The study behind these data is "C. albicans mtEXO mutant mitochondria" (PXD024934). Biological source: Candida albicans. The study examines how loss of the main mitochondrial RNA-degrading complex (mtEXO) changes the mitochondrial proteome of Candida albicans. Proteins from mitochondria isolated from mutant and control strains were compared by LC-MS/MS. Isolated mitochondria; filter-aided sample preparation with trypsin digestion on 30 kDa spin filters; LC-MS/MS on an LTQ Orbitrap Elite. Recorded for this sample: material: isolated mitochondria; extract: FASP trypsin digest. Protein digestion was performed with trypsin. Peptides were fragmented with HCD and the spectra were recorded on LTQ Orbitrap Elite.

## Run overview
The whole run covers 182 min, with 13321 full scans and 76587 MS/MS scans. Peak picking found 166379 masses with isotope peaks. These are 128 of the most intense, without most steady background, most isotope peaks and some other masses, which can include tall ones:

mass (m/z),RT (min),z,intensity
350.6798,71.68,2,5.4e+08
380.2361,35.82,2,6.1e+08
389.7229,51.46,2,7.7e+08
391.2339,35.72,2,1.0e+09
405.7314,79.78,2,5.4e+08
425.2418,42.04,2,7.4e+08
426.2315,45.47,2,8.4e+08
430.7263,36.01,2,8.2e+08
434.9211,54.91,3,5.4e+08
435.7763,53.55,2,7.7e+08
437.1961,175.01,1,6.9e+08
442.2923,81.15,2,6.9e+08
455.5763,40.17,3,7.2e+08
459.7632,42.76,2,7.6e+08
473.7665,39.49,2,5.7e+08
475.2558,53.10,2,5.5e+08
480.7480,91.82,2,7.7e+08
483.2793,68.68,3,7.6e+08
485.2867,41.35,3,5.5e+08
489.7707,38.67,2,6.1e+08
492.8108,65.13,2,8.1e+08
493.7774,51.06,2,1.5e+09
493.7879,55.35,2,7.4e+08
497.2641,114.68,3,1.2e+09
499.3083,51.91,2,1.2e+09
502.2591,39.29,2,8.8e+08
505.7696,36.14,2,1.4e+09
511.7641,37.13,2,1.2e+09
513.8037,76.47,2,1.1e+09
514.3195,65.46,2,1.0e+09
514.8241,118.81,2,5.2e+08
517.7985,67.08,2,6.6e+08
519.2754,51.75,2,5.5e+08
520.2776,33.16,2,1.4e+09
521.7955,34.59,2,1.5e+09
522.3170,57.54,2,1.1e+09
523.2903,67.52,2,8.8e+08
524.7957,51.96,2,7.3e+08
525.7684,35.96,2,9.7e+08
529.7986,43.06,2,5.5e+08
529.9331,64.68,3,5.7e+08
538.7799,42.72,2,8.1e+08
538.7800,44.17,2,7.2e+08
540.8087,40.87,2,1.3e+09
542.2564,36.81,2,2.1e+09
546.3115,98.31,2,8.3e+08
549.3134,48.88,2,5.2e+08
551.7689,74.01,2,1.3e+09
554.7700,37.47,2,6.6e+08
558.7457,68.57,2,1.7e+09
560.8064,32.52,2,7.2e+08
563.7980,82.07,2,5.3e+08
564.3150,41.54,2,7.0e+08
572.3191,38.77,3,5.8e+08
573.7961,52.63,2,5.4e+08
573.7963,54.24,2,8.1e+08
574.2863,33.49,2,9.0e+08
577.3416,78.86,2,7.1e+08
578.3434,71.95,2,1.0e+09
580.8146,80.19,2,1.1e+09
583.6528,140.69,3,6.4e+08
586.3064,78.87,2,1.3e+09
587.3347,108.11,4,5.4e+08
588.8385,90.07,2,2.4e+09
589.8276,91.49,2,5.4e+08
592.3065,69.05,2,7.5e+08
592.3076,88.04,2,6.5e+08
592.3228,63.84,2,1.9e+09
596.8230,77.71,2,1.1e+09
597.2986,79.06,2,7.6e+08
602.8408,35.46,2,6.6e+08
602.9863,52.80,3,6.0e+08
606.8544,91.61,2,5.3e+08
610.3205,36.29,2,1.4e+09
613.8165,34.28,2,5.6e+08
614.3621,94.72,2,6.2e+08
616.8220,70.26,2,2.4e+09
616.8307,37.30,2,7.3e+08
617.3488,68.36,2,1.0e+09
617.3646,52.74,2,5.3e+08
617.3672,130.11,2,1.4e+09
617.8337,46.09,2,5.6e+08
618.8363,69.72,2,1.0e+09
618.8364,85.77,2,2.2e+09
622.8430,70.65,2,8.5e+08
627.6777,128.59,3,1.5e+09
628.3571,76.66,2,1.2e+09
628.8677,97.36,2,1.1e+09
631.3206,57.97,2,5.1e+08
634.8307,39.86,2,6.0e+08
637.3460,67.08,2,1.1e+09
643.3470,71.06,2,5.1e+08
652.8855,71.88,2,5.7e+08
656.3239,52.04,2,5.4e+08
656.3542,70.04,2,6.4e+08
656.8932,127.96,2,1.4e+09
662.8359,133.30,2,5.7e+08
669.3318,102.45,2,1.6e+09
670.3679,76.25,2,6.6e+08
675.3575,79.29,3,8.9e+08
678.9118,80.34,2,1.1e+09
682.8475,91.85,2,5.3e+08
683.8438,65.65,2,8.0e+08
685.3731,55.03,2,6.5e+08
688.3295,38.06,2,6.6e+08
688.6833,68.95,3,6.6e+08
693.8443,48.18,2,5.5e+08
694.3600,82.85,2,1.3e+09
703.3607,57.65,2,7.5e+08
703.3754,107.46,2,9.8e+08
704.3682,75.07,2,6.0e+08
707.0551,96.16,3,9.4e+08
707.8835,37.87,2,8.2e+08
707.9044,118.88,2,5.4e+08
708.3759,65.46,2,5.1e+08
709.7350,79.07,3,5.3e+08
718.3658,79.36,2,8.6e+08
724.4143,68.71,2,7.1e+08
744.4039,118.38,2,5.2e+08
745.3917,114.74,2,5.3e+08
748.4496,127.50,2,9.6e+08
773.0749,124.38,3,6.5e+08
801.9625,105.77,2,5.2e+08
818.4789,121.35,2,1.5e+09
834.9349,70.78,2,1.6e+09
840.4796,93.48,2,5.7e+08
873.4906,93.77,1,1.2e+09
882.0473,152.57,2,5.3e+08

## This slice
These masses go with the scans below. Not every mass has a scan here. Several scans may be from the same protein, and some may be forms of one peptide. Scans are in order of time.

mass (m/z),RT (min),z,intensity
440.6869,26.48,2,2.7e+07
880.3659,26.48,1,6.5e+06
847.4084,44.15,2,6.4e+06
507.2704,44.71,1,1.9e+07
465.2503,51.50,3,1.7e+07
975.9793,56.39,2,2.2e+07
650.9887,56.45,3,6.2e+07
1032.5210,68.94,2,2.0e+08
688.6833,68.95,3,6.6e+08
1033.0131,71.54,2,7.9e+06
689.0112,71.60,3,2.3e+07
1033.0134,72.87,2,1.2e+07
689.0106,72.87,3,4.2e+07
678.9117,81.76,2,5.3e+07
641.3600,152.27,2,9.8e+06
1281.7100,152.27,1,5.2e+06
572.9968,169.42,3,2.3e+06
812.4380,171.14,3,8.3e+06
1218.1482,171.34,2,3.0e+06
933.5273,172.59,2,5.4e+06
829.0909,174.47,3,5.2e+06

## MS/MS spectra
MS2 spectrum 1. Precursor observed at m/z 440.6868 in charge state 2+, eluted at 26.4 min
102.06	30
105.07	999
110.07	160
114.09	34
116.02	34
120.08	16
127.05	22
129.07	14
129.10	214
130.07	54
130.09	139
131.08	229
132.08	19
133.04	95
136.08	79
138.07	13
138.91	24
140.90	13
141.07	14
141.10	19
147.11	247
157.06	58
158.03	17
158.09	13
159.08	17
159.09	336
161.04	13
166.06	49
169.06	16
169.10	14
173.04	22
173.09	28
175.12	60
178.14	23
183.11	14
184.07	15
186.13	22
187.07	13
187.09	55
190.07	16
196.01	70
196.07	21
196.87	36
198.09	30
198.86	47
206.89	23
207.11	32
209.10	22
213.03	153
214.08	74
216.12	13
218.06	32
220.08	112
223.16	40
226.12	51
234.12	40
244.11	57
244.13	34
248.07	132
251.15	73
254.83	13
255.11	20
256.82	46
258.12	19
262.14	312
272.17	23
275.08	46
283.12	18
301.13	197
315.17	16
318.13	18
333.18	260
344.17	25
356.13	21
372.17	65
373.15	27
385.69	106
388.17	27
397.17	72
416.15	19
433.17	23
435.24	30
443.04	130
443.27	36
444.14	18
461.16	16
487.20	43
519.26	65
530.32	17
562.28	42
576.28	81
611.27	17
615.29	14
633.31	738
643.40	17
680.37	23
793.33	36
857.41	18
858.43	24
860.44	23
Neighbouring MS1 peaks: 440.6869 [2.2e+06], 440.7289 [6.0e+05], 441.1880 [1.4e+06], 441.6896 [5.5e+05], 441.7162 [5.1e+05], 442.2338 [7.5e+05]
Likeliest peptide: SC[+57.0215]GGWADK - 0.99
What each peak is: 147.11 = y1 +K, 262.14 = y2 +D, 333.18 = y3 +A, 519.26 = y4 +W, 576.28 = y5 +G, 633.31 = y6 +G, 793.33 = y7 +C[+57.0215], 397.17 = y7++, 248.07 = b2 +SC[+57.0215], 129.10 = y1-H2O, 130.09 = y1-NH3, 244.13 = y2-H2O, 315.17 = y3-H2O, 615.29 = y6-H2O, 388.17 = y7-H2O++, 220.08 = a2, 275.08 = internal C[+57.0215]GG, 301.13 = internal GGW, 372.17 = internal GGWA, 373.15 = internal WAD, 461.16 = internal C[+57.0215]GGW, 133.04 = C(cam) immonium, 159.09 = W immonium

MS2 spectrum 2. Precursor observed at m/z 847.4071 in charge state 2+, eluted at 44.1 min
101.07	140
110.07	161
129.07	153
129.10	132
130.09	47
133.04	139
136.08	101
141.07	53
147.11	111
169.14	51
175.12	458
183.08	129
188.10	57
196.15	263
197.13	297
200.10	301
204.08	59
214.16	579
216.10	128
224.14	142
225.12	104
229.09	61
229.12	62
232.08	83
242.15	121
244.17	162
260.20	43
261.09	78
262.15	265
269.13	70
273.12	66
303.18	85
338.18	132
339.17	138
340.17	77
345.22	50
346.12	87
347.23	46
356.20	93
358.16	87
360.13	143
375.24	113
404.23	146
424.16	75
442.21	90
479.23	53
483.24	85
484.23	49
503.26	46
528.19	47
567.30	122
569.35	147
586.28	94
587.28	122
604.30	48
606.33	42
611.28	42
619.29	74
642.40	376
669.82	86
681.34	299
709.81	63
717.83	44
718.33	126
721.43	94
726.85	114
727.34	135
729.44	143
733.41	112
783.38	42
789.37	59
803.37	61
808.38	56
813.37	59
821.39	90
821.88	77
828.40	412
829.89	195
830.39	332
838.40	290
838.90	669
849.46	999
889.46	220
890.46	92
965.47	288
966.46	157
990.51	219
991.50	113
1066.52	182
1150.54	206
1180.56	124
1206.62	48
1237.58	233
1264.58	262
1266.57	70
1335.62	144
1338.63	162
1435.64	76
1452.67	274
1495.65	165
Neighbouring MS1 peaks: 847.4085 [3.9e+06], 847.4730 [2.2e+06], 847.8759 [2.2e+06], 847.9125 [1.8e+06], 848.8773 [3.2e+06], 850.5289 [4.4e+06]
Likeliest peptide: QINTGNTHFNYTQR - 0.99
What each peak is: 175.12 = y1 +R, 303.18 = y2 +Q, 404.23 = y3 +T, 567.30 = y4 +Y, 681.34 = y5 +N, 828.40 = y6 +F, 965.47 = y7 +H, 483.24 = y7++, 1066.52 = y8 +T, 1180.56 = y9 +N, 1237.58 = y10 +G, 619.29 = y10++, 1338.63 = y11 +T, 669.82 = y11++, 1452.67 = y12 +N, 726.85 = y12++, 783.38 = y13++ +I, 242.15 = b2 +QI, 356.20 = b3 +N, 1435.64 = y12-NH3, 717.83 = y12-H2O++, 718.33 = y12-NH3++, 224.14 = b2-H2O, 225.12 = b2-NH3, 338.18 = b3-H2O, 339.17 = b3-NH3, 611.28 = b6-NH3, 101.07 = a1, 214.16 = a2, 838.40 = precursor-H2O++, 838.90 = precursor-NH3++, 188.10 = internal NT-CO, 216.10 = internal NT, 273.12 = internal NTG, 110.07 = H immonium, 136.08 = Y immonium

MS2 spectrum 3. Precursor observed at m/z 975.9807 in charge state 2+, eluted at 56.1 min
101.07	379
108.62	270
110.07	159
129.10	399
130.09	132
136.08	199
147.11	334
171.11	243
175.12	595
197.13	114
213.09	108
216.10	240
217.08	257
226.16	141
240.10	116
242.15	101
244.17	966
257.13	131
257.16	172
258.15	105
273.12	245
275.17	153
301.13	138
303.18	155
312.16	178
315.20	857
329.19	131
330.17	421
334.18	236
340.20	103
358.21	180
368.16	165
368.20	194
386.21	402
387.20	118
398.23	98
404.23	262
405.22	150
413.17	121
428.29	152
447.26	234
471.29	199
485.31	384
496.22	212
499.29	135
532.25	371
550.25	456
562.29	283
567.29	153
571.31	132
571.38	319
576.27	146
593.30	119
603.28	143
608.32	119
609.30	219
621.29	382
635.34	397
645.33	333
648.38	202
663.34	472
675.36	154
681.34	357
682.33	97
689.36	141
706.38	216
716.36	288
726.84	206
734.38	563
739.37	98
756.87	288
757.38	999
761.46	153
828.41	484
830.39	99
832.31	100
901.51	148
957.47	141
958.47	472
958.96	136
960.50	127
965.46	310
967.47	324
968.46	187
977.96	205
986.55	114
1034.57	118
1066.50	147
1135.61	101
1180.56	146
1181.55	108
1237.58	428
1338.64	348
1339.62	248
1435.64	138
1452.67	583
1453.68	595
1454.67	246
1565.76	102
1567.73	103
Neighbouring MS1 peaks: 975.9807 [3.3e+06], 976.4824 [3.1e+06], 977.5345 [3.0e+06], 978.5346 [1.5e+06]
Compared with scan 2, this peptide measures about 257.15 Da heavier. Shared peaks include scan 2's y6, y7, y8, y9, y10, y11, y12 and y12++. Shifted by that mass: that scan's b2 to 499.29 (b5 here).
Likeliest peptide: LGSQINTGNTHFNYTQR - 0.99
What each peak is: 175.12 = y1 +R, 303.18 = y2 +Q, 404.23 = y3 +T, 567.29 = y4 +Y, 681.34 = y5 +N, 828.41 = y6 +F, 965.46 = y7 +H, 1066.50 = y8 +T, 1180.56 = y9 +N, 1237.58 = y10 +G, 1338.64 = y11 +T, 1452.67 = y12 +N, 726.84 = y12++, 1565.76 = y13 +I, 171.11 = b2 +LG, 258.15 = b3 +S, 386.21 = b4 +Q, 499.29 = b5 +I, 562.29 = b11++, 387.20 = y3-NH3, 1435.64 = y12-NH3, 368.20 = b4-H2O, 358.21 = a4, 967.47 = precursor-NH3++, 273.12 = internal GSQ, 329.19 = internal SQI, 101.07 = Q immonium, 110.07 = H immonium, 136.08 = Y immonium, 1453.68 = y12 iso1

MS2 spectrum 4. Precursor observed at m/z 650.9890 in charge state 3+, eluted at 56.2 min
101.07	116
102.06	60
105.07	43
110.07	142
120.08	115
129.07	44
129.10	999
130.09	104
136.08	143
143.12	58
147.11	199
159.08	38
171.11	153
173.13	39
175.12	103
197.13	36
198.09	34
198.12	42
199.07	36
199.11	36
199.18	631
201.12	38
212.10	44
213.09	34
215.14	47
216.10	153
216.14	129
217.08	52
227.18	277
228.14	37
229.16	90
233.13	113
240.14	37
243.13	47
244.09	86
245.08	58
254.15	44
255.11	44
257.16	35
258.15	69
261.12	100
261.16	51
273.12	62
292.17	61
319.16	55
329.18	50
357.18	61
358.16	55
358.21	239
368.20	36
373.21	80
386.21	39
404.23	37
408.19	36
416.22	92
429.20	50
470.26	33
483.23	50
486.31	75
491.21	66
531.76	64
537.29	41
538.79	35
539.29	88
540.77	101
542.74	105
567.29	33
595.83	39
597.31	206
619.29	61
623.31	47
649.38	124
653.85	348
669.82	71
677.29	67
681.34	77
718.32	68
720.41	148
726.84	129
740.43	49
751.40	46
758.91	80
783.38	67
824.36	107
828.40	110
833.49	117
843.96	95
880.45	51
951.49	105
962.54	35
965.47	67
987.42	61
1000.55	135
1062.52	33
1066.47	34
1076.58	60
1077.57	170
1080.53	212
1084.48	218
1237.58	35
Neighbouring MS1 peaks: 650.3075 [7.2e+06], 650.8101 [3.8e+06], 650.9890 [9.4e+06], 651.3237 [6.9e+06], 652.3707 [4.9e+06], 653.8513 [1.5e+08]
Same neutral mass as scan 3, in a different charge state and at about the same time. The peaks in common include scan 3's y1, y3, y4, y5, y6, y7, y10 and y12++.
Likeliest peptide: LGSQINTGNTHFNYTQR - 0.99
What each peak is: 175.12 = y1 +R, 404.23 = y3 +TQ, 567.29 = y4 +Y, 681.34 = y5 +N, 828.40 = y6 +F, 965.47 = y7 +H, 483.23 = y7++, 1237.58 = y10 +GNT, 619.29 = y10++, 669.82 = y11++ +T, 726.84 = y12++ +N, 783.38 = y13++ +I, 171.11 = b2 +LG, 258.15 = b3 +S, 386.21 = b4 +Q, 718.32 = y12-NH3++, 240.14 = b3-H2O, 368.20 = b4-H2O, 143.12 = a2, 358.21 = a4, 101.07 = Q immonium, 110.07 = H immonium, 120.08 = F immonium, 136.08 = Y immonium

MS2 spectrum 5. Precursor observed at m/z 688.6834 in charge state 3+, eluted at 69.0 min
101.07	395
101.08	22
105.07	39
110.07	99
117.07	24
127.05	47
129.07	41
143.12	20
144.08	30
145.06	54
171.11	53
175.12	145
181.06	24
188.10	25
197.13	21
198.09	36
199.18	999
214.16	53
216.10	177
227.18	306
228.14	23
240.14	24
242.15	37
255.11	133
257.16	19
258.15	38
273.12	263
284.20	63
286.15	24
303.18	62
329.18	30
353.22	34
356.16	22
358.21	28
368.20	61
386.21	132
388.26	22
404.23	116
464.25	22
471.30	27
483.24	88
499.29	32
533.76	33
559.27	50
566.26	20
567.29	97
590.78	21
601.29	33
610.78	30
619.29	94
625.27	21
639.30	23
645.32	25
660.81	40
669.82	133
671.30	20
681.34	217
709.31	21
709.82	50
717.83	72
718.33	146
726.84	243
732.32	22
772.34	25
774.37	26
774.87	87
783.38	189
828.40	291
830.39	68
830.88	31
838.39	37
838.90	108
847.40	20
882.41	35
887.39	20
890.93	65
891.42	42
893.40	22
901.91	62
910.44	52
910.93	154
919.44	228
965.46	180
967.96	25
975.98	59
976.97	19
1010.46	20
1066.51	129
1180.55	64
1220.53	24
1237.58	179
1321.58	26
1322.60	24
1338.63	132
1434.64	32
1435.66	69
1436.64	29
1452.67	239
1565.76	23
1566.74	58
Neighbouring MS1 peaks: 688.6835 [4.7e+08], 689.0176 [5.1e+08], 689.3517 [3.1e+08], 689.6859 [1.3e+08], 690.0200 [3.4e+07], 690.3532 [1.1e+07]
Compared with scan 3, this peptide measures about 113.08 Da heavier. The peaks in common include scan 3's y7, y8, y9, y10, y11, y12, y12++ and y13. Moved by the same mass: that scan's b2 to 284.20 (b3 here), b4 to 499.29 (b5 here).
Likeliest peptide: ILGSQINTGNTHFNYTQR - 0.99
What each peak is: 175.12 = y1 +R, 303.18 = y2 +Q, 404.23 = y3 +T, 567.29 = y4 +Y, 681.34 = y5 +N, 828.40 = y6 +F, 965.46 = y7 +H, 483.24 = y7++, 1066.51 = y8 +T, 533.76 = y8++, 1180.55 = y9 +N, 590.78 = y9++, 1237.58 = y10 +G, 619.29 = y10++, 1338.63 = y11 +T, 669.82 = y11++, 1452.67 = y12 +N, 726.84 = y12++, 1565.76 = y13 +I, 783.38 = y13++, 890.93 = y15++ +SQ, 919.44 = y16++ +G, 975.98 = y17++ +L, 227.18 = b2 +IL, 284.20 = b3 +G, 499.29 = b5 +SQ, 286.15 = y2-NH3, 610.78 = y10-NH3++, 660.81 = y11-H2O++, 717.83 = y12-H2O++, 718.33 = y12-NH3++, 774.37 = y13-H2O++, 774.87 = y13-NH3++, 838.90 = y14-NH3++, 882.41 = y15-NH3++, 910.44 = y16-H2O++, 910.93 = y16-NH3++, 353.22 = b4-H2O, 199.18 = a2, 471.30 = a5, 117.07 = internal GS-CO, 127.05 = internal GS-H2O, 143.12 = internal LG-CO, 145.06 = internal GS, 171.11 = internal LG, 188.10 = internal SQ-CO, 198.09 = internal SQ-H2O, 214.16 = internal QI-CO, 216.10 = internal SQ, 228.14 = internal IN, 240.14 = internal LGS-H2O, 242.15 = internal QI, 255.11 = internal GSQ-H2O, 258.15 = internal LGS, 273.12 = internal GSQ, 329.18 = internal SQI, 386.21 = internal LGSQ, 101.07 = Q immonium, 110.07 = H immonium

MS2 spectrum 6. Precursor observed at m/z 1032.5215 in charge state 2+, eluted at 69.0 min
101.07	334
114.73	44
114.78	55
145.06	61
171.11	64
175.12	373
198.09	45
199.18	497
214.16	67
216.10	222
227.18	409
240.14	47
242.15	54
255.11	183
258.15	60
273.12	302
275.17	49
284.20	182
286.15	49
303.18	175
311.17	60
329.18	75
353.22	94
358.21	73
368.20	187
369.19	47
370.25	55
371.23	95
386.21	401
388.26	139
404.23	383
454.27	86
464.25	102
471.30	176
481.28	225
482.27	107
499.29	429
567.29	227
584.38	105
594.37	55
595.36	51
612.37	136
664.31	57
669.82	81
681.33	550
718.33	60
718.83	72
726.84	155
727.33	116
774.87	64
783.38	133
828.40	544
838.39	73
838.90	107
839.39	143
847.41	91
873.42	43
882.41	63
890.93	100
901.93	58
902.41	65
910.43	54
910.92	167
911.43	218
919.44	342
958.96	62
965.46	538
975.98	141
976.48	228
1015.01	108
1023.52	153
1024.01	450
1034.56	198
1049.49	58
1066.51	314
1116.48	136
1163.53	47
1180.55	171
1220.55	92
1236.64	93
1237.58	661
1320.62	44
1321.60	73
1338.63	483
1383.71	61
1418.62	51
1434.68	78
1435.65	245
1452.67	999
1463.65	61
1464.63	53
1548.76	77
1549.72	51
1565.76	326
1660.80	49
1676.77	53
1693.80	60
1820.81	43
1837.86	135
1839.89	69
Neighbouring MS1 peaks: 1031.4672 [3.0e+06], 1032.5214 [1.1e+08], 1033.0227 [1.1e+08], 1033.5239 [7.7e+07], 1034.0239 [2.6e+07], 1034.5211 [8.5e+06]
The same neutral mass as scan 5, in a different charge state and at about the same time. Shared peaks include scan 5's y11++, y12, y12++, y13, y13++, y15++, y16++ and y17++.
Likeliest peptide: ILGSQINTGNTHFNYTQR - 0.99
What each peak is: 175.12 = y1 +R, 303.18 = y2 +Q, 404.23 = y3 +T, 567.29 = y4 +Y, 681.33 = y5 +N, 828.40 = y6 +F, 965.46 = y7 +H, 1066.51 = y8 +T, 1180.55 = y9 +N, 1237.58 = y10 +G, 1338.63 = y11 +T, 669.82 = y11++, 1452.67 = y12 +N, 726.84 = y12++, 1565.76 = y13 +I, 783.38 = y13++, 1693.80 = y14 +Q, 847.41 = y14++, 890.93 = y15++ +S, 1837.86 = y16 +G, 919.44 = y16++, 975.98 = y17++ +L, 227.18 = b2 +IL, 284.20 = b3 +G, 371.23 = b4 +S, 499.29 = b5 +Q, 612.37 = b6 +I, 1236.64 = b12, 1383.71 = b13 +F, 1660.80 = b15 +NY, 286.15 = y2-NH3, 664.31 = y5-NH3, 1049.49 = y8-NH3, 1163.53 = y9-NH3, 1220.55 = y10-NH3, 1320.62 = y11-H2O, 1321.60 = y11-NH3, 1435.65 = y12-NH3, 718.33 = y12-NH3++, 774.87 = y13-NH3++, 838.90 = y14-NH3++, 882.41 = y15-NH3++, 910.43 = y16-H2O++, 910.92 = y16-NH3++, 353.22 = b4-H2O, 481.28 = b5-H2O, 594.37 = b6-H2O, 199.18 = a2, 471.30 = a5, 584.38 = a6, 1023.52 = precursor-H2O++, 1024.01 = precursor-NH3++, 145.06 = internal GS, 171.11 = internal LG, 198.09 = internal SQ-H2O, 214.16 = internal QI-CO, 216.10 = internal SQ, 240.14 = internal LGS-H2O, 242.15 = internal QI, 255.11 = internal GSQ-H2O, 258.15 = internal LGS, 273.12 = internal GSQ, 311.17 = internal SQI-H2O, 329.18 = internal SQI, 386.21 = internal LGSQ, 101.07 = Q immonium, 718.83 = y12-NH3++ iso1, 911.43 = y16-NH3++ iso1, 976.48 = y17++ iso1

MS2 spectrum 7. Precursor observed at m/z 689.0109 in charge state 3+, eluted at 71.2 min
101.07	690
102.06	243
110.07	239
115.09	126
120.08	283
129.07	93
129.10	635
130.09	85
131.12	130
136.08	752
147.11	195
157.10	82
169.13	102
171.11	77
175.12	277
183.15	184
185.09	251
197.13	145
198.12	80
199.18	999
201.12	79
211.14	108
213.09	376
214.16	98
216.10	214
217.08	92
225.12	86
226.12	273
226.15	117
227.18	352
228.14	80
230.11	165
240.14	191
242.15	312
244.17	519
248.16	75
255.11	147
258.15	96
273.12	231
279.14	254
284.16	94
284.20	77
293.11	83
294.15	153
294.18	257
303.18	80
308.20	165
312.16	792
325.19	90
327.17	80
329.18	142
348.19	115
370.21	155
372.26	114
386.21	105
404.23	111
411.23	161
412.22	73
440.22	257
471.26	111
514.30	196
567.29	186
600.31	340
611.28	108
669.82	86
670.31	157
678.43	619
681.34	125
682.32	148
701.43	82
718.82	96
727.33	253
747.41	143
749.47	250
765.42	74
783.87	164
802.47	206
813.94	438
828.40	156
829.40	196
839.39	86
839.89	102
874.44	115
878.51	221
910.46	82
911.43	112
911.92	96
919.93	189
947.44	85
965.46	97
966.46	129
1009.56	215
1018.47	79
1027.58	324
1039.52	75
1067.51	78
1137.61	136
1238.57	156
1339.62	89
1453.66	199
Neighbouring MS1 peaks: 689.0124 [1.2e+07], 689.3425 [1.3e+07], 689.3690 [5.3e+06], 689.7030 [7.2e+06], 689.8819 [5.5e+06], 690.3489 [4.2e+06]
Relative to scan 6, the neutral mass is about 0.98 Da heavier. Shared peaks include that scan's b2, b3, y1, y2, y3 and y4. Shifted by that mass: that scan's y5 to 682.32, y6 to 829.40, y7 to 966.46, y8 to 1067.51, y10 to 1238.57.
Likeliest peptide: ILGSQINTGNTHFN[+0.9840]YTQR - 0.55; else ILGSQINTGN[+0.9840]THFNYTQR - 0.30; else anything else - 0.15
What each peak is (best match): 175.12 = y1 +R, 303.18 = y2 +Q, 404.23 = y3 +T, 567.29 = y4 +Y, 682.32 = y5 +N[+0.9840], 829.40 = y6 +F, 966.46 = y7 +H, 1067.51 = y8 +T, 1238.57 = y10 +GN, 1339.62 = y11 +T, 670.31 = y11++, 1453.66 = y12 +N, 727.33 = y12++, 783.87 = y13++ +I, 919.93 = y16++ +GSQ, 227.18 = b2 +IL, 284.20 = b3 +G, 611.28 = y10-NH3++, 718.82 = y12-NH3++, 839.39 = y14-NH3++, 911.43 = y16-NH3++, 199.18 = a2, 240.14 = internal LGS-H2O, 255.11 = internal GSQ-H2O, 258.15 = internal LGS, 273.12 = internal GSQ, 329.18 = internal SQI, 386.21 = internal LGSQ, 101.07 = Q immonium, 110.07 = H immonium, 120.08 = F immonium, 136.08 = Y immonium, 839.89 = y14-NH3++ iso1

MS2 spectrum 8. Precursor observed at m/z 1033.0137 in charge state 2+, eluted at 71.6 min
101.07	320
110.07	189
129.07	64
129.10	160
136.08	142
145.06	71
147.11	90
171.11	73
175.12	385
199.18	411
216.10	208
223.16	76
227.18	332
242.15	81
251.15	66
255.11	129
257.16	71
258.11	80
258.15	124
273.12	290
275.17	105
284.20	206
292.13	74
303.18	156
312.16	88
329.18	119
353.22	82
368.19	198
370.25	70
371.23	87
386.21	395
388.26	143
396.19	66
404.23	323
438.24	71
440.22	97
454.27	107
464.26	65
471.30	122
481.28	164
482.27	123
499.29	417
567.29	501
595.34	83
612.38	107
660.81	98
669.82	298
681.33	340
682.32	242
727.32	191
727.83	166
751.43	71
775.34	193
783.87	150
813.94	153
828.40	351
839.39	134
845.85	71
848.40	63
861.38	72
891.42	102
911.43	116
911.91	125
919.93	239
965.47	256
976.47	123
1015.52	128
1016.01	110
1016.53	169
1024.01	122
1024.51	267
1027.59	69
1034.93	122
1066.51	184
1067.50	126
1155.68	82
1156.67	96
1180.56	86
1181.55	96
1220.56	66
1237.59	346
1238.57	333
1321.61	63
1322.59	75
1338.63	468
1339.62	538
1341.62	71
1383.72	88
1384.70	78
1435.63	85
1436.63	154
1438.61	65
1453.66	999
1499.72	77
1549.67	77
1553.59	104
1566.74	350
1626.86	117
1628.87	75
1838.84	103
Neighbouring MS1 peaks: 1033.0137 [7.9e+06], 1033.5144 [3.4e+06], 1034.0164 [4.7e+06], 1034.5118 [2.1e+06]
Against scan 6, this peptide measures about 0.98 Da heavier. Shared peaks include that scan's y5, y6, y7, y8, y9, y10, y11 and y11++. Shifted by that mass, divided by the ion's charge: scan 6's b13 to 1384.70, y12 to 1453.66, y13 to 1566.74, y13++ to 783.87, y15++ to 891.42.
Likeliest peptide: ILGSQIN[+0.9840]TGNTHFNYTQR - 0.95
What each peak is: 175.12 = y1 +R, 303.18 = y2 +Q, 404.23 = y3 +T, 567.29 = y4 +Y, 681.33 = y5 +N, 828.40 = y6 +F, 965.47 = y7 +H, 1066.51 = y8 +T, 1180.56 = y9 +N, 1237.59 = y10 +G, 1338.63 = y11 +T, 669.82 = y11++, 1453.66 = y12 +N[+0.9840], 1566.74 = y13 +I, 783.87 = y13++, 891.42 = y15++ +SQ, 1838.84 = y16 +G, 919.93 = y16++, 976.47 = y17++ +L, 227.18 = b2 +IL, 284.20 = b3 +G, 371.23 = b4 +S, 499.29 = b5 +Q, 612.38 = b6 +I, 1384.70 = b13, 1220.56 = y10-NH3, 1321.61 = y11-NH3, 660.81 = y11-H2O++, 1435.63 = y12-H2O, 1436.63 = y12-NH3, 839.39 = y14-NH3++, 911.43 = y16-NH3++, 353.22 = b4-H2O, 481.28 = b5-H2O, 482.27 = b5-NH3, 595.34 = b6-NH3, 199.18 = a2, 471.30 = a5, 1024.01 = precursor-H2O++, 1024.51 = precursor-NH3++, 145.06 = internal GS, 171.11 = internal LG, 216.10 = internal SQ, 242.15 = internal QI, 255.11 = internal GSQ-H2O, 258.15 = internal LGS, 273.12 = internal GSQ, 329.18 = internal SQI, 386.21 = internal LGSQ, 101.07 = Q immonium, 110.07 = H immonium, 136.08 = Y immonium, 1339.62 = y11 iso1

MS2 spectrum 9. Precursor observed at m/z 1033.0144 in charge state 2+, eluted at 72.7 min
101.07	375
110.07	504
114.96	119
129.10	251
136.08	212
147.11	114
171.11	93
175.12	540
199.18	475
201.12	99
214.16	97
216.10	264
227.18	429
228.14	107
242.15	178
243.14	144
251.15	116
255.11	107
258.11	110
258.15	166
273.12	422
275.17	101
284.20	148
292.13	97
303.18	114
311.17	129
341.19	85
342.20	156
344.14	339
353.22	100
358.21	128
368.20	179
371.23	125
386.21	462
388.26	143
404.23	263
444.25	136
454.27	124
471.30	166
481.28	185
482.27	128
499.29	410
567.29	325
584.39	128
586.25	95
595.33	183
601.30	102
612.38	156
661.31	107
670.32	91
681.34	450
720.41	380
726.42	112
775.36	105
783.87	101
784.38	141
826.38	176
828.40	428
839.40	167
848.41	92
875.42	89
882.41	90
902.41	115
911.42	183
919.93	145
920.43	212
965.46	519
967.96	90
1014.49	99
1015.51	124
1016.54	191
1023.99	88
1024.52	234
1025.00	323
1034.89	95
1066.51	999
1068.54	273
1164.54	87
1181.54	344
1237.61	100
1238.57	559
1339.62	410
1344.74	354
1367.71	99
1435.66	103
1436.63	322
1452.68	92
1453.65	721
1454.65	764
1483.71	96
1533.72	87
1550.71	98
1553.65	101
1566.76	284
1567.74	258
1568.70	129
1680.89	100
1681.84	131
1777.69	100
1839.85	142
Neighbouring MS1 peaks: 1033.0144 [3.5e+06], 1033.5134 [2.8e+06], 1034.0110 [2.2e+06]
The same precursor as scan 8. A modification may sit on another residue here, which would move the fragments between the two sites. Recurring here: that scan's y5, y6, y7, y8, y12, y13, y13++ and y16++.
Likeliest peptide: ILGSQINTGN[+0.9840]THFNYTQR - 0.99
What each peak is: 175.12 = y1 +R, 303.18 = y2 +Q, 404.23 = y3 +T, 567.29 = y4 +Y, 681.34 = y5 +N, 828.40 = y6 +F, 965.46 = y7 +H, 1066.51 = y8 +T, 1181.54 = y9 +N[+0.9840], 1238.57 = y10 +G, 1339.62 = y11 +T, 670.32 = y11++, 1453.65 = y12 +N, 1566.76 = y13 +I, 783.87 = y13++, 919.93 = y16++ +GSQ, 227.18 = b2 +IL, 284.20 = b3 +G, 371.23 = b4 +S, 499.29 = b5 +Q, 612.38 = b6 +I, 726.42 = b7 +N, 1237.61 = b12, 661.31 = y11-H2O++, 1435.66 = y12-H2O, 1436.63 = y12-NH3, 775.36 = y13-NH3++, 839.40 = y14-NH3++, 882.41 = y15-H2O++, 911.42 = y16-NH3++, 967.96 = y17-NH3++, 353.22 = b4-H2O, 481.28 = b5-H2O, 482.27 = b5-NH3, 199.18 = a2, 471.30 = a5, 1023.99 = precursor-H2O++, 1024.52 = precursor-NH3++, 171.11 = internal LG, 214.16 = internal QI-CO, 216.10 = internal SQ, 228.14 = internal IN, 242.15 = internal QI, 255.11 = internal GSQ-H2O, 258.15 = internal LGS, 273.12 = internal GSQ, 386.21 = internal LGSQ, 101.07 = Q immonium, 110.07 = H immonium, 136.08 = Y immonium, 920.43 = y16++ iso1, 1454.65 = y12 iso1

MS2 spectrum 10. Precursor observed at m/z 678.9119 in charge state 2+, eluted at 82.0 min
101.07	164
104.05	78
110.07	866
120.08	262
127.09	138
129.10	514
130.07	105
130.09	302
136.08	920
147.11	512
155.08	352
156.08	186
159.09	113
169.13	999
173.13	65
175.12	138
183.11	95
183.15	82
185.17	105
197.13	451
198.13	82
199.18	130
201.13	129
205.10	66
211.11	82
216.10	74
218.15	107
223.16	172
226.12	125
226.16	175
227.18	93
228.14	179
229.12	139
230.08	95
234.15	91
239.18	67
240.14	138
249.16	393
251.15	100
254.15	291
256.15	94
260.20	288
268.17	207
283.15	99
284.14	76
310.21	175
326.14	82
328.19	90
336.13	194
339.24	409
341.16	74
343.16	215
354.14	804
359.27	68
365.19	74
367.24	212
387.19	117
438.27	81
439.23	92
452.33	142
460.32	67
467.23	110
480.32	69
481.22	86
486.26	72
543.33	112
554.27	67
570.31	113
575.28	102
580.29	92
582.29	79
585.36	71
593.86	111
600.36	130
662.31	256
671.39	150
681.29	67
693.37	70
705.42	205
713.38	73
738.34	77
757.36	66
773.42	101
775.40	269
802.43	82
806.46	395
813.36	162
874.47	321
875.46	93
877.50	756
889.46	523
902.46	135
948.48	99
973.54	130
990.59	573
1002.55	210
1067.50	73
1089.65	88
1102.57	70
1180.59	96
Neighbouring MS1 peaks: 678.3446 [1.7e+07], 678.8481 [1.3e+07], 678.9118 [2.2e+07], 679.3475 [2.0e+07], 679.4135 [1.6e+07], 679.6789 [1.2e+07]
Likeliest peptide: LGPVLATGSTTVLK - 0.99
What each peak is: 147.11 = y1 +K, 260.20 = y2 +L, 359.27 = y3 +V, 460.32 = y4 +T, 705.42 = y7 +GST, 806.46 = y8 +T, 877.50 = y9 +A, 990.59 = y10 +L, 1089.65 = y11 +V, 593.86 = y12++ +P, 268.17 = b3 +LGP, 367.24 = b4 +V, 480.32 = b5 +L, 129.10 = y1-H2O, 130.09 = y1-NH3, 339.24 = a4, 452.33 = a5, 254.15 = internal GPV, 310.21 = internal PVL

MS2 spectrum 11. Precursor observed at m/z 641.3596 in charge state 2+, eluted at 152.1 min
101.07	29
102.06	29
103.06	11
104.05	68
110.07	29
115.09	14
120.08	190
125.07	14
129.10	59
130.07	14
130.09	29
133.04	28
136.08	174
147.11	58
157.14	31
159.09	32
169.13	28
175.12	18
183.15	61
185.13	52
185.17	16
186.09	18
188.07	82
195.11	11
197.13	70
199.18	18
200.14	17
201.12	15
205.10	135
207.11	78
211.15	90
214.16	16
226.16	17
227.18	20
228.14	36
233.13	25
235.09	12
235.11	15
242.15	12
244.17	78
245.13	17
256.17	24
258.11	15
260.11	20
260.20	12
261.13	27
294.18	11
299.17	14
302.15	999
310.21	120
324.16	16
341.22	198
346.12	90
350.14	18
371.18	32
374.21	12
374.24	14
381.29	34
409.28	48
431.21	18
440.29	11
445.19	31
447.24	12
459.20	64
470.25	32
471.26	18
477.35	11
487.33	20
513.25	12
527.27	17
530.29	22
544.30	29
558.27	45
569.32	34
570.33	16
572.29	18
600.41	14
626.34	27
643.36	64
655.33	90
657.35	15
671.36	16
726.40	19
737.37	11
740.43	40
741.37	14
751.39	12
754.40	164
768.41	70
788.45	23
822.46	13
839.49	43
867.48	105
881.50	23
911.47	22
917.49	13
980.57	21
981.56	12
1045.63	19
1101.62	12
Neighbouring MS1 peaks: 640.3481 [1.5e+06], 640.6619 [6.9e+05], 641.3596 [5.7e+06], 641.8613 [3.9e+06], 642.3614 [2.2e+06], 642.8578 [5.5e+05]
Likeliest peptide: VPLVC[+57.0215]GQIIPW - 0.99
What each peak is: 205.10 = y1 +W, 302.15 = y2 +P, 197.13 = b2 +VP, 310.21 = b3 +L, 409.28 = b4 +V, 569.32 = b5 +C[+57.0215], 626.34 = b6 +G, 754.40 = b7 +Q, 867.48 = b8 +I, 980.57 = b9 +I, 737.37 = b7-NH3, 169.13 = a2, 381.29 = a4, 726.40 = a7, 839.49 = a8, 299.17 = internal GQI, 346.12 = internal C[+57.0215]GQ, 445.19 = internal VC[+57.0215]GQ, 459.20 = internal C[+57.0215]GQI, 470.25 = internal PLVC[+57.0215], 527.27 = internal PLVC[+57.0215]G, 655.33 = internal PLVC[+57.0215]GQ, 101.07 = Q immonium, 133.04 = C(cam) immonium, 159.09 = W immonium

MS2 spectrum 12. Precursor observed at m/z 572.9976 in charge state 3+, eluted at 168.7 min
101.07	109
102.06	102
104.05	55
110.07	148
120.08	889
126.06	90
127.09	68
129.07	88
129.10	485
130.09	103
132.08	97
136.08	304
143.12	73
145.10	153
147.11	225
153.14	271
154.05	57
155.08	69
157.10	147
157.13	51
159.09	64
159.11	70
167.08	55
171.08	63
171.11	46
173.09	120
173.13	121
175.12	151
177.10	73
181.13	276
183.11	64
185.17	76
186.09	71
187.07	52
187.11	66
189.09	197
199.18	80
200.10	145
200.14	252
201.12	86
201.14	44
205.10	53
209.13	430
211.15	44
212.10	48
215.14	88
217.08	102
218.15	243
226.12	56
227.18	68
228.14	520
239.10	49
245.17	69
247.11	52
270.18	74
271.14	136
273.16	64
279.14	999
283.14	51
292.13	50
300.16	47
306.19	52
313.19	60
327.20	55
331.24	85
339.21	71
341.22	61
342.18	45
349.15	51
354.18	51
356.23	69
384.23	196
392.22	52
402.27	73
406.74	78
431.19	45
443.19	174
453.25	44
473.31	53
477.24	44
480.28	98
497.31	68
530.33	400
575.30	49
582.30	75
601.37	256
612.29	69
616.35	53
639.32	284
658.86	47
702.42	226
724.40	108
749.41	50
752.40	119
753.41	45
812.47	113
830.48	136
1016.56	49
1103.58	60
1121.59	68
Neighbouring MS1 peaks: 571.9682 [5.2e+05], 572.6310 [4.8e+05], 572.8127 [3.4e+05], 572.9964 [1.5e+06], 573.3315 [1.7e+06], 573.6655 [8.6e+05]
Likeliest peptide: GVINIVSGFGATAGAAIAK - 0.99
What each peak is: 147.11 = y1 +K, 218.15 = y2 +A, 331.24 = y3 +I, 402.27 = y4 +A, 473.31 = y5 +A, 530.33 = y6 +G, 601.37 = y7 +A, 702.42 = y8 +T, 830.48 = y10 +GA, 1121.59 = y13 +SGF, 724.40 = y16++ +NIV, 157.10 = b2 +GV, 270.18 = b3 +I, 384.23 = b4 +N, 497.31 = b5 +I, 130.09 = y1-NH3, 200.14 = y2-H2O, 201.12 = y2-NH3, 812.47 = y10-H2O, 406.74 = y10-H2O++, 1016.56 = y12-H2O, 129.10 = a2, 356.23 = a4, 200.10 = internal AGA, 271.14 = internal AGAA, 292.13 = internal SGF, 313.19 = internal GAAI, 327.20 = internal VIN, 341.22 = internal INI, 349.15 = internal SGFG, 120.08 = F immonium

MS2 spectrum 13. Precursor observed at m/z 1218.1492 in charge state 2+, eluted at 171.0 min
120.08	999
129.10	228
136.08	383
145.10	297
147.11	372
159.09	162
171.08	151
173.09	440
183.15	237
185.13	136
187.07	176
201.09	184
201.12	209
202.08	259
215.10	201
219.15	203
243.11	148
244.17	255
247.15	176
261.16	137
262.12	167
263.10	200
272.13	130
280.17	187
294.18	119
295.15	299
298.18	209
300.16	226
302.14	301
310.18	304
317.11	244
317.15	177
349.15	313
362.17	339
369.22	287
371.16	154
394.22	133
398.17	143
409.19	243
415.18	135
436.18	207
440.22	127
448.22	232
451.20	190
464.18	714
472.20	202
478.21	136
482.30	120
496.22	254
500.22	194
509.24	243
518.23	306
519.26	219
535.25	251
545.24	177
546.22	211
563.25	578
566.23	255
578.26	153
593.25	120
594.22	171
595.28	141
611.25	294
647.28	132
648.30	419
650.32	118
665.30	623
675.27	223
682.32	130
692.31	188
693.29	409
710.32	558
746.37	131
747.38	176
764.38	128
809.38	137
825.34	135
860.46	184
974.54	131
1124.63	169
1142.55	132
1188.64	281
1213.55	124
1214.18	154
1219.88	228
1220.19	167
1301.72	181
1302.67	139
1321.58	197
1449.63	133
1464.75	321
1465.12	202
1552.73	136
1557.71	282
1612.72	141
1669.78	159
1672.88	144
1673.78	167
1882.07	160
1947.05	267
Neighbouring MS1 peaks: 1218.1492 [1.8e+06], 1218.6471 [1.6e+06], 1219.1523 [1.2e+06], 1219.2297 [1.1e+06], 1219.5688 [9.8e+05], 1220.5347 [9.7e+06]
Likeliest peptide: TAESTPLSALYLSQLLVEAGM[+15.9949]PK - 0.99
What each peak is: 147.11 = y1 +K, 244.17 = y2 +P, 448.22 = y4 +GM[+15.9949], 519.26 = y5 +A, 648.30 = y6 +E, 747.38 = y7 +V, 860.46 = y8 +L, 1188.64 = y11 +SQL, 1301.72 = y12 +L, 173.09 = b2 +TA, 302.14 = b3 +E, 129.10 = y1-H2O, 1124.63 = y11-CH4SO, 1882.07 = y18-CH4SO, 371.16 = b4-H2O, 472.20 = b5-H2O, 145.10 = a2, 136.08 = Y immonium

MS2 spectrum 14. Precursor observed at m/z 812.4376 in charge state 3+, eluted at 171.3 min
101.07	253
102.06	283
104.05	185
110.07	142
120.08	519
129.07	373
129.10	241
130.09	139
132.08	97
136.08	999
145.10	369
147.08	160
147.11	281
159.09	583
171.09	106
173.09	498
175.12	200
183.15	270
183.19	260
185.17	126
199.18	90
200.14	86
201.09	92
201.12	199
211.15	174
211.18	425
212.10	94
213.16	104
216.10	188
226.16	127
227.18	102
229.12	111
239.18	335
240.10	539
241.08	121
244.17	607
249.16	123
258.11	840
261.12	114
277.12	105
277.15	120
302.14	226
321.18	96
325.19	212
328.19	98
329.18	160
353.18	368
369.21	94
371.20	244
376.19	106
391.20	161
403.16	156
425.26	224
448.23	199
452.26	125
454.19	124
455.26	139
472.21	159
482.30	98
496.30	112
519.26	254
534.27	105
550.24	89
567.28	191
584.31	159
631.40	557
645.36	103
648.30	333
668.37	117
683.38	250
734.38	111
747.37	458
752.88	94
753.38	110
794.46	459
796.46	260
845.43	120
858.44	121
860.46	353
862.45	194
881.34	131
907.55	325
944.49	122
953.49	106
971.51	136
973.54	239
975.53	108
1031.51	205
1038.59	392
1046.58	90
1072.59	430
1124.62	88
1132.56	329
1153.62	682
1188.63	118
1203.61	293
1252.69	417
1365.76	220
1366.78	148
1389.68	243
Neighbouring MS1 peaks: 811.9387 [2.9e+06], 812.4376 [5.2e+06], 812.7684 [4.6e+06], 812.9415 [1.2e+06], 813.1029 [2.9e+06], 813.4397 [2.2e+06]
The same neutral mass as scan 13, in a different charge state and at about the same time. Recurring here: scan 13's y1, y2, y4, y5, y6, y7, y8 and y11.
Likeliest peptide: TAESTPLSALYLSQLLVEAGM[+15.9949]PK - 0.99
What each peak is: 147.11 = y1 +K, 244.17 = y2 +P, 391.20 = y3 +M[+15.9949], 448.23 = y4 +G, 519.26 = y5 +A, 648.30 = y6 +E, 747.37 = y7 +V, 860.46 = y8 +L, 973.54 = y9 +L, 1188.63 = y11 +SQ, 173.09 = b2 +TA, 302.14 = b3 +E, 858.44 = b9, 971.51 = b10 +L, 129.10 = y1-H2O, 130.09 = y1-NH3, 226.16 = y2-H2O, 455.26 = y5-CH4SO, 584.31 = y6-CH4SO, 683.38 = y7-CH4SO, 796.46 = y8-CH4SO, 472.21 = b5-H2O, 953.49 = b10-H2O, 145.10 = a2, 240.10 = internal EAG-H2O, 258.11 = internal EAG, 329.18 = internal LSQ, 369.21 = internal PLSA, 482.30 = internal PLSAL, 645.36 = internal PLSALY, 101.07 = Q immonium, 102.06 = E immonium, 104.05 = M immonium, 136.08 = Y immonium

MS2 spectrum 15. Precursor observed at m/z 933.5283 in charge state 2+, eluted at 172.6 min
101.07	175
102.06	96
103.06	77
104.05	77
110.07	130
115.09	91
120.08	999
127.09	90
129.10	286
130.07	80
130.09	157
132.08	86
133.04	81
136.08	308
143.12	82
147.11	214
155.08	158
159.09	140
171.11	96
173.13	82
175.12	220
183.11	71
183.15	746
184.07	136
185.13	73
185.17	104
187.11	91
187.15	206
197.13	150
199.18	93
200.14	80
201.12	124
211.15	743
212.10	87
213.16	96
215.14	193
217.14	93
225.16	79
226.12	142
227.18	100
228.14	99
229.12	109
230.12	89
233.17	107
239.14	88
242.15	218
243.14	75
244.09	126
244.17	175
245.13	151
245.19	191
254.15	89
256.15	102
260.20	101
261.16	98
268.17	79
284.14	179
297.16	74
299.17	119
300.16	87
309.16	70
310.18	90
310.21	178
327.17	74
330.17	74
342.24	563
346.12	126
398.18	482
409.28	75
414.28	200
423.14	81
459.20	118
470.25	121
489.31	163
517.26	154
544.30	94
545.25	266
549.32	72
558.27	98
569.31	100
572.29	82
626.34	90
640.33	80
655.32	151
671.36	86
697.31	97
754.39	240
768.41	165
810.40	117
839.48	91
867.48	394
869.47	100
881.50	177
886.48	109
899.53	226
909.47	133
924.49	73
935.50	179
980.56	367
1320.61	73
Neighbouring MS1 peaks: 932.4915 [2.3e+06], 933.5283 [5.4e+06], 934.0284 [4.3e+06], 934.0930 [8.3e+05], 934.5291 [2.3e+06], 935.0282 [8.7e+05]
Against scan 11, this peptide measures about 584.34 Da heavier. Recurring here: that scan's b2, b3, b4, b5, b6, b7, b8 and b9. Moved by the same mass: that scan's y2 to 886.48 (y7 here).
Likeliest peptide: VPLVC[+57.0215]GQIIPWNFPLL - 0.99
What each peak is: 245.19 = y2 +LL, 342.24 = y3 +P, 489.31 = y4 +F, 886.48 = y7 +PWN, 197.13 = b2 +VP, 310.21 = b3 +L, 409.28 = b4 +V, 569.31 = b5 +C[+57.0215], 626.34 = b6 +G, 754.39 = b7 +Q, 867.48 = b8 +I, 980.56 = b9 +I, 227.18 = y2-H2O, 869.47 = y7-NH3, 839.48 = a8, 299.17 = internal GQI, 346.12 = internal C[+57.0215]GQ, 398.18 = internal PWN, 459.20 = internal C[+57.0215]GQI, 545.25 = internal PWNF, 101.07 = Q immonium, 120.08 = F immonium, 133.04 = C(cam) immonium, 159.09 = W immonium

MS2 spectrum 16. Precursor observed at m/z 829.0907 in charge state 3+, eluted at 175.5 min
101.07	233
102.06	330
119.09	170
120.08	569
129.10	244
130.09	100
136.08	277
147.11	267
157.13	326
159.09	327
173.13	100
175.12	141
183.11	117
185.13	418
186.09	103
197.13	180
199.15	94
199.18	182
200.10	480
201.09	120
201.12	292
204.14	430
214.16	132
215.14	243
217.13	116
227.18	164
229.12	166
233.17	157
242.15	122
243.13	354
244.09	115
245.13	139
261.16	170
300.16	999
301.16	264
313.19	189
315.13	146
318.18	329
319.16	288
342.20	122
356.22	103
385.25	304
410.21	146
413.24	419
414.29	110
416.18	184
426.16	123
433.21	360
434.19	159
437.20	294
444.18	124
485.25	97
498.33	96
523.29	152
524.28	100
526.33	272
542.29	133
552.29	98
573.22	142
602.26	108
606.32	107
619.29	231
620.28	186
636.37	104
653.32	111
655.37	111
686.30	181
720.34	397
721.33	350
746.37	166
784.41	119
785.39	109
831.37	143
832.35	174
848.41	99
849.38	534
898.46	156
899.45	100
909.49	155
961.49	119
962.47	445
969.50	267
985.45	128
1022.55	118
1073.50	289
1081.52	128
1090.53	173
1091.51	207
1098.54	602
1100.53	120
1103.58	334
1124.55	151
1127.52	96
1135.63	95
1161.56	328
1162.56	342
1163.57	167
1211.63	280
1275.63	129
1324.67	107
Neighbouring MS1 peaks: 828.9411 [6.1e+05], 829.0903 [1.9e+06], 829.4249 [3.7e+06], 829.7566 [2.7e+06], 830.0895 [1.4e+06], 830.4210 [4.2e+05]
Likeliest peptide: LADLIEENAELLAQIETWDNGK - 0.99
What each peak is: 147.11 = y1 +K, 204.14 = y2 +G, 318.18 = y3 +N, 433.21 = y4 +D, 619.29 = y5 +W, 720.34 = y6 +T, 849.38 = y7 +E, 962.47 = y8 +I, 1090.53 = y9 +Q, 1161.56 = y10 +A, 185.13 = b2 +LA, 300.16 = b3 +D, 413.24 = b4 +L, 526.33 = b5 +I, 655.37 = b6 +E, 784.41 = b7 +E, 898.46 = b8 +N, 969.50 = b9 +A, 1098.54 = b10 +E, 1211.63 = b11 +L, 129.10 = y1-H2O, 130.09 = y1-NH3, 416.18 = y4-NH3, 602.26 = y5-NH3, 831.37 = y7-H2O, 832.35 = y7-NH3, 1073.50 = y9-NH3, 1081.52 = b10-NH3, 157.13 = a2, 385.25 = a4, 498.33 = a5, 186.09 = internal NA, 199.18 = internal LI-CO, 200.10 = internal AQ, 201.09 = internal AE, 201.12 = internal DL-CO, 214.16 = internal QI-CO, 215.14 = internal IE-CO, 227.18 = internal LI, 229.12 = internal DL, 242.15 = internal QI, 243.13 = internal IE, 244.09 = internal EN, 313.19 = internal LAQ, 315.13 = internal ENA, 342.20 = internal DLI, 356.22 = internal LIE, 444.18 = internal EENA, 101.07 = Q immonium, 102.06 = E immonium, 159.09 = W immonium

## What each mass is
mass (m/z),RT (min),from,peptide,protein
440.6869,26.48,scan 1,SC[+57.0215]GGWADK,ALD5
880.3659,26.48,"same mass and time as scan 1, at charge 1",SC[+57.0215]GGWADK,ALD5
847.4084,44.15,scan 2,QINTGNTHFNYTQR,ALD5
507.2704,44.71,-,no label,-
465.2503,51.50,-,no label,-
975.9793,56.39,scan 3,LGSQINTGNTHFNYTQR,ALD5
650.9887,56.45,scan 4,LGSQINTGNTHFNYTQR,ALD5
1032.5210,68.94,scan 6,ILGSQINTGNTHFNYTQR,ALD5
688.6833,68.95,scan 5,ILGSQINTGNTHFNYTQR,ALD5
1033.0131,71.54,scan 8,ILGSQIN[+0.9840]TGNTHFNYTQR,ALD5
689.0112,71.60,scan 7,ILGSQINTGNTHFN[+0.9840]YTQR (site uncertain),ALD5
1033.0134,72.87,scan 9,ILGSQINTGN[+0.9840]THFNYTQR,ALD5
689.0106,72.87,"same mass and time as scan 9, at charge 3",ILGSQINTGN[+0.9840]THFNYTQR,ALD5
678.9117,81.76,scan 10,LGPVLATGSTTVLK,ALD5
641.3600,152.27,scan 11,VPLVC[+57.0215]GQIIPW,ALD5
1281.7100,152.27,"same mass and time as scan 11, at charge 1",VPLVC[+57.0215]GQIIPW,ALD5
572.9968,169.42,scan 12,GVINIVSGFGATAGAAIAK,ALD5
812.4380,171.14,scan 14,TAESTPLSALYLSQLLVEAGM[+15.9949]PK,ALD5
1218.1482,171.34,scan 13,TAESTPLSALYLSQLLVEAGM[+15.9949]PK,ALD5
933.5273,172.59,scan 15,VPLVC[+57.0215]GQIIPWNFPLL,ALD5
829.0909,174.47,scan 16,LADLIEENAELLAQIETWDNGK,ALD5

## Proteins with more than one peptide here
- Scans 1, 2, 3, 4, 5, 6, 7, 8, 9, 10, 11, 12, 13, 14, 15 and 16: 10 peptides of Aldehyde dehydrogenase (NAD(P)(+)) (ALD5, A0A1D8PGT5). These scans cover residues 93-114, 132-173 and 179-234 of its 499 residues.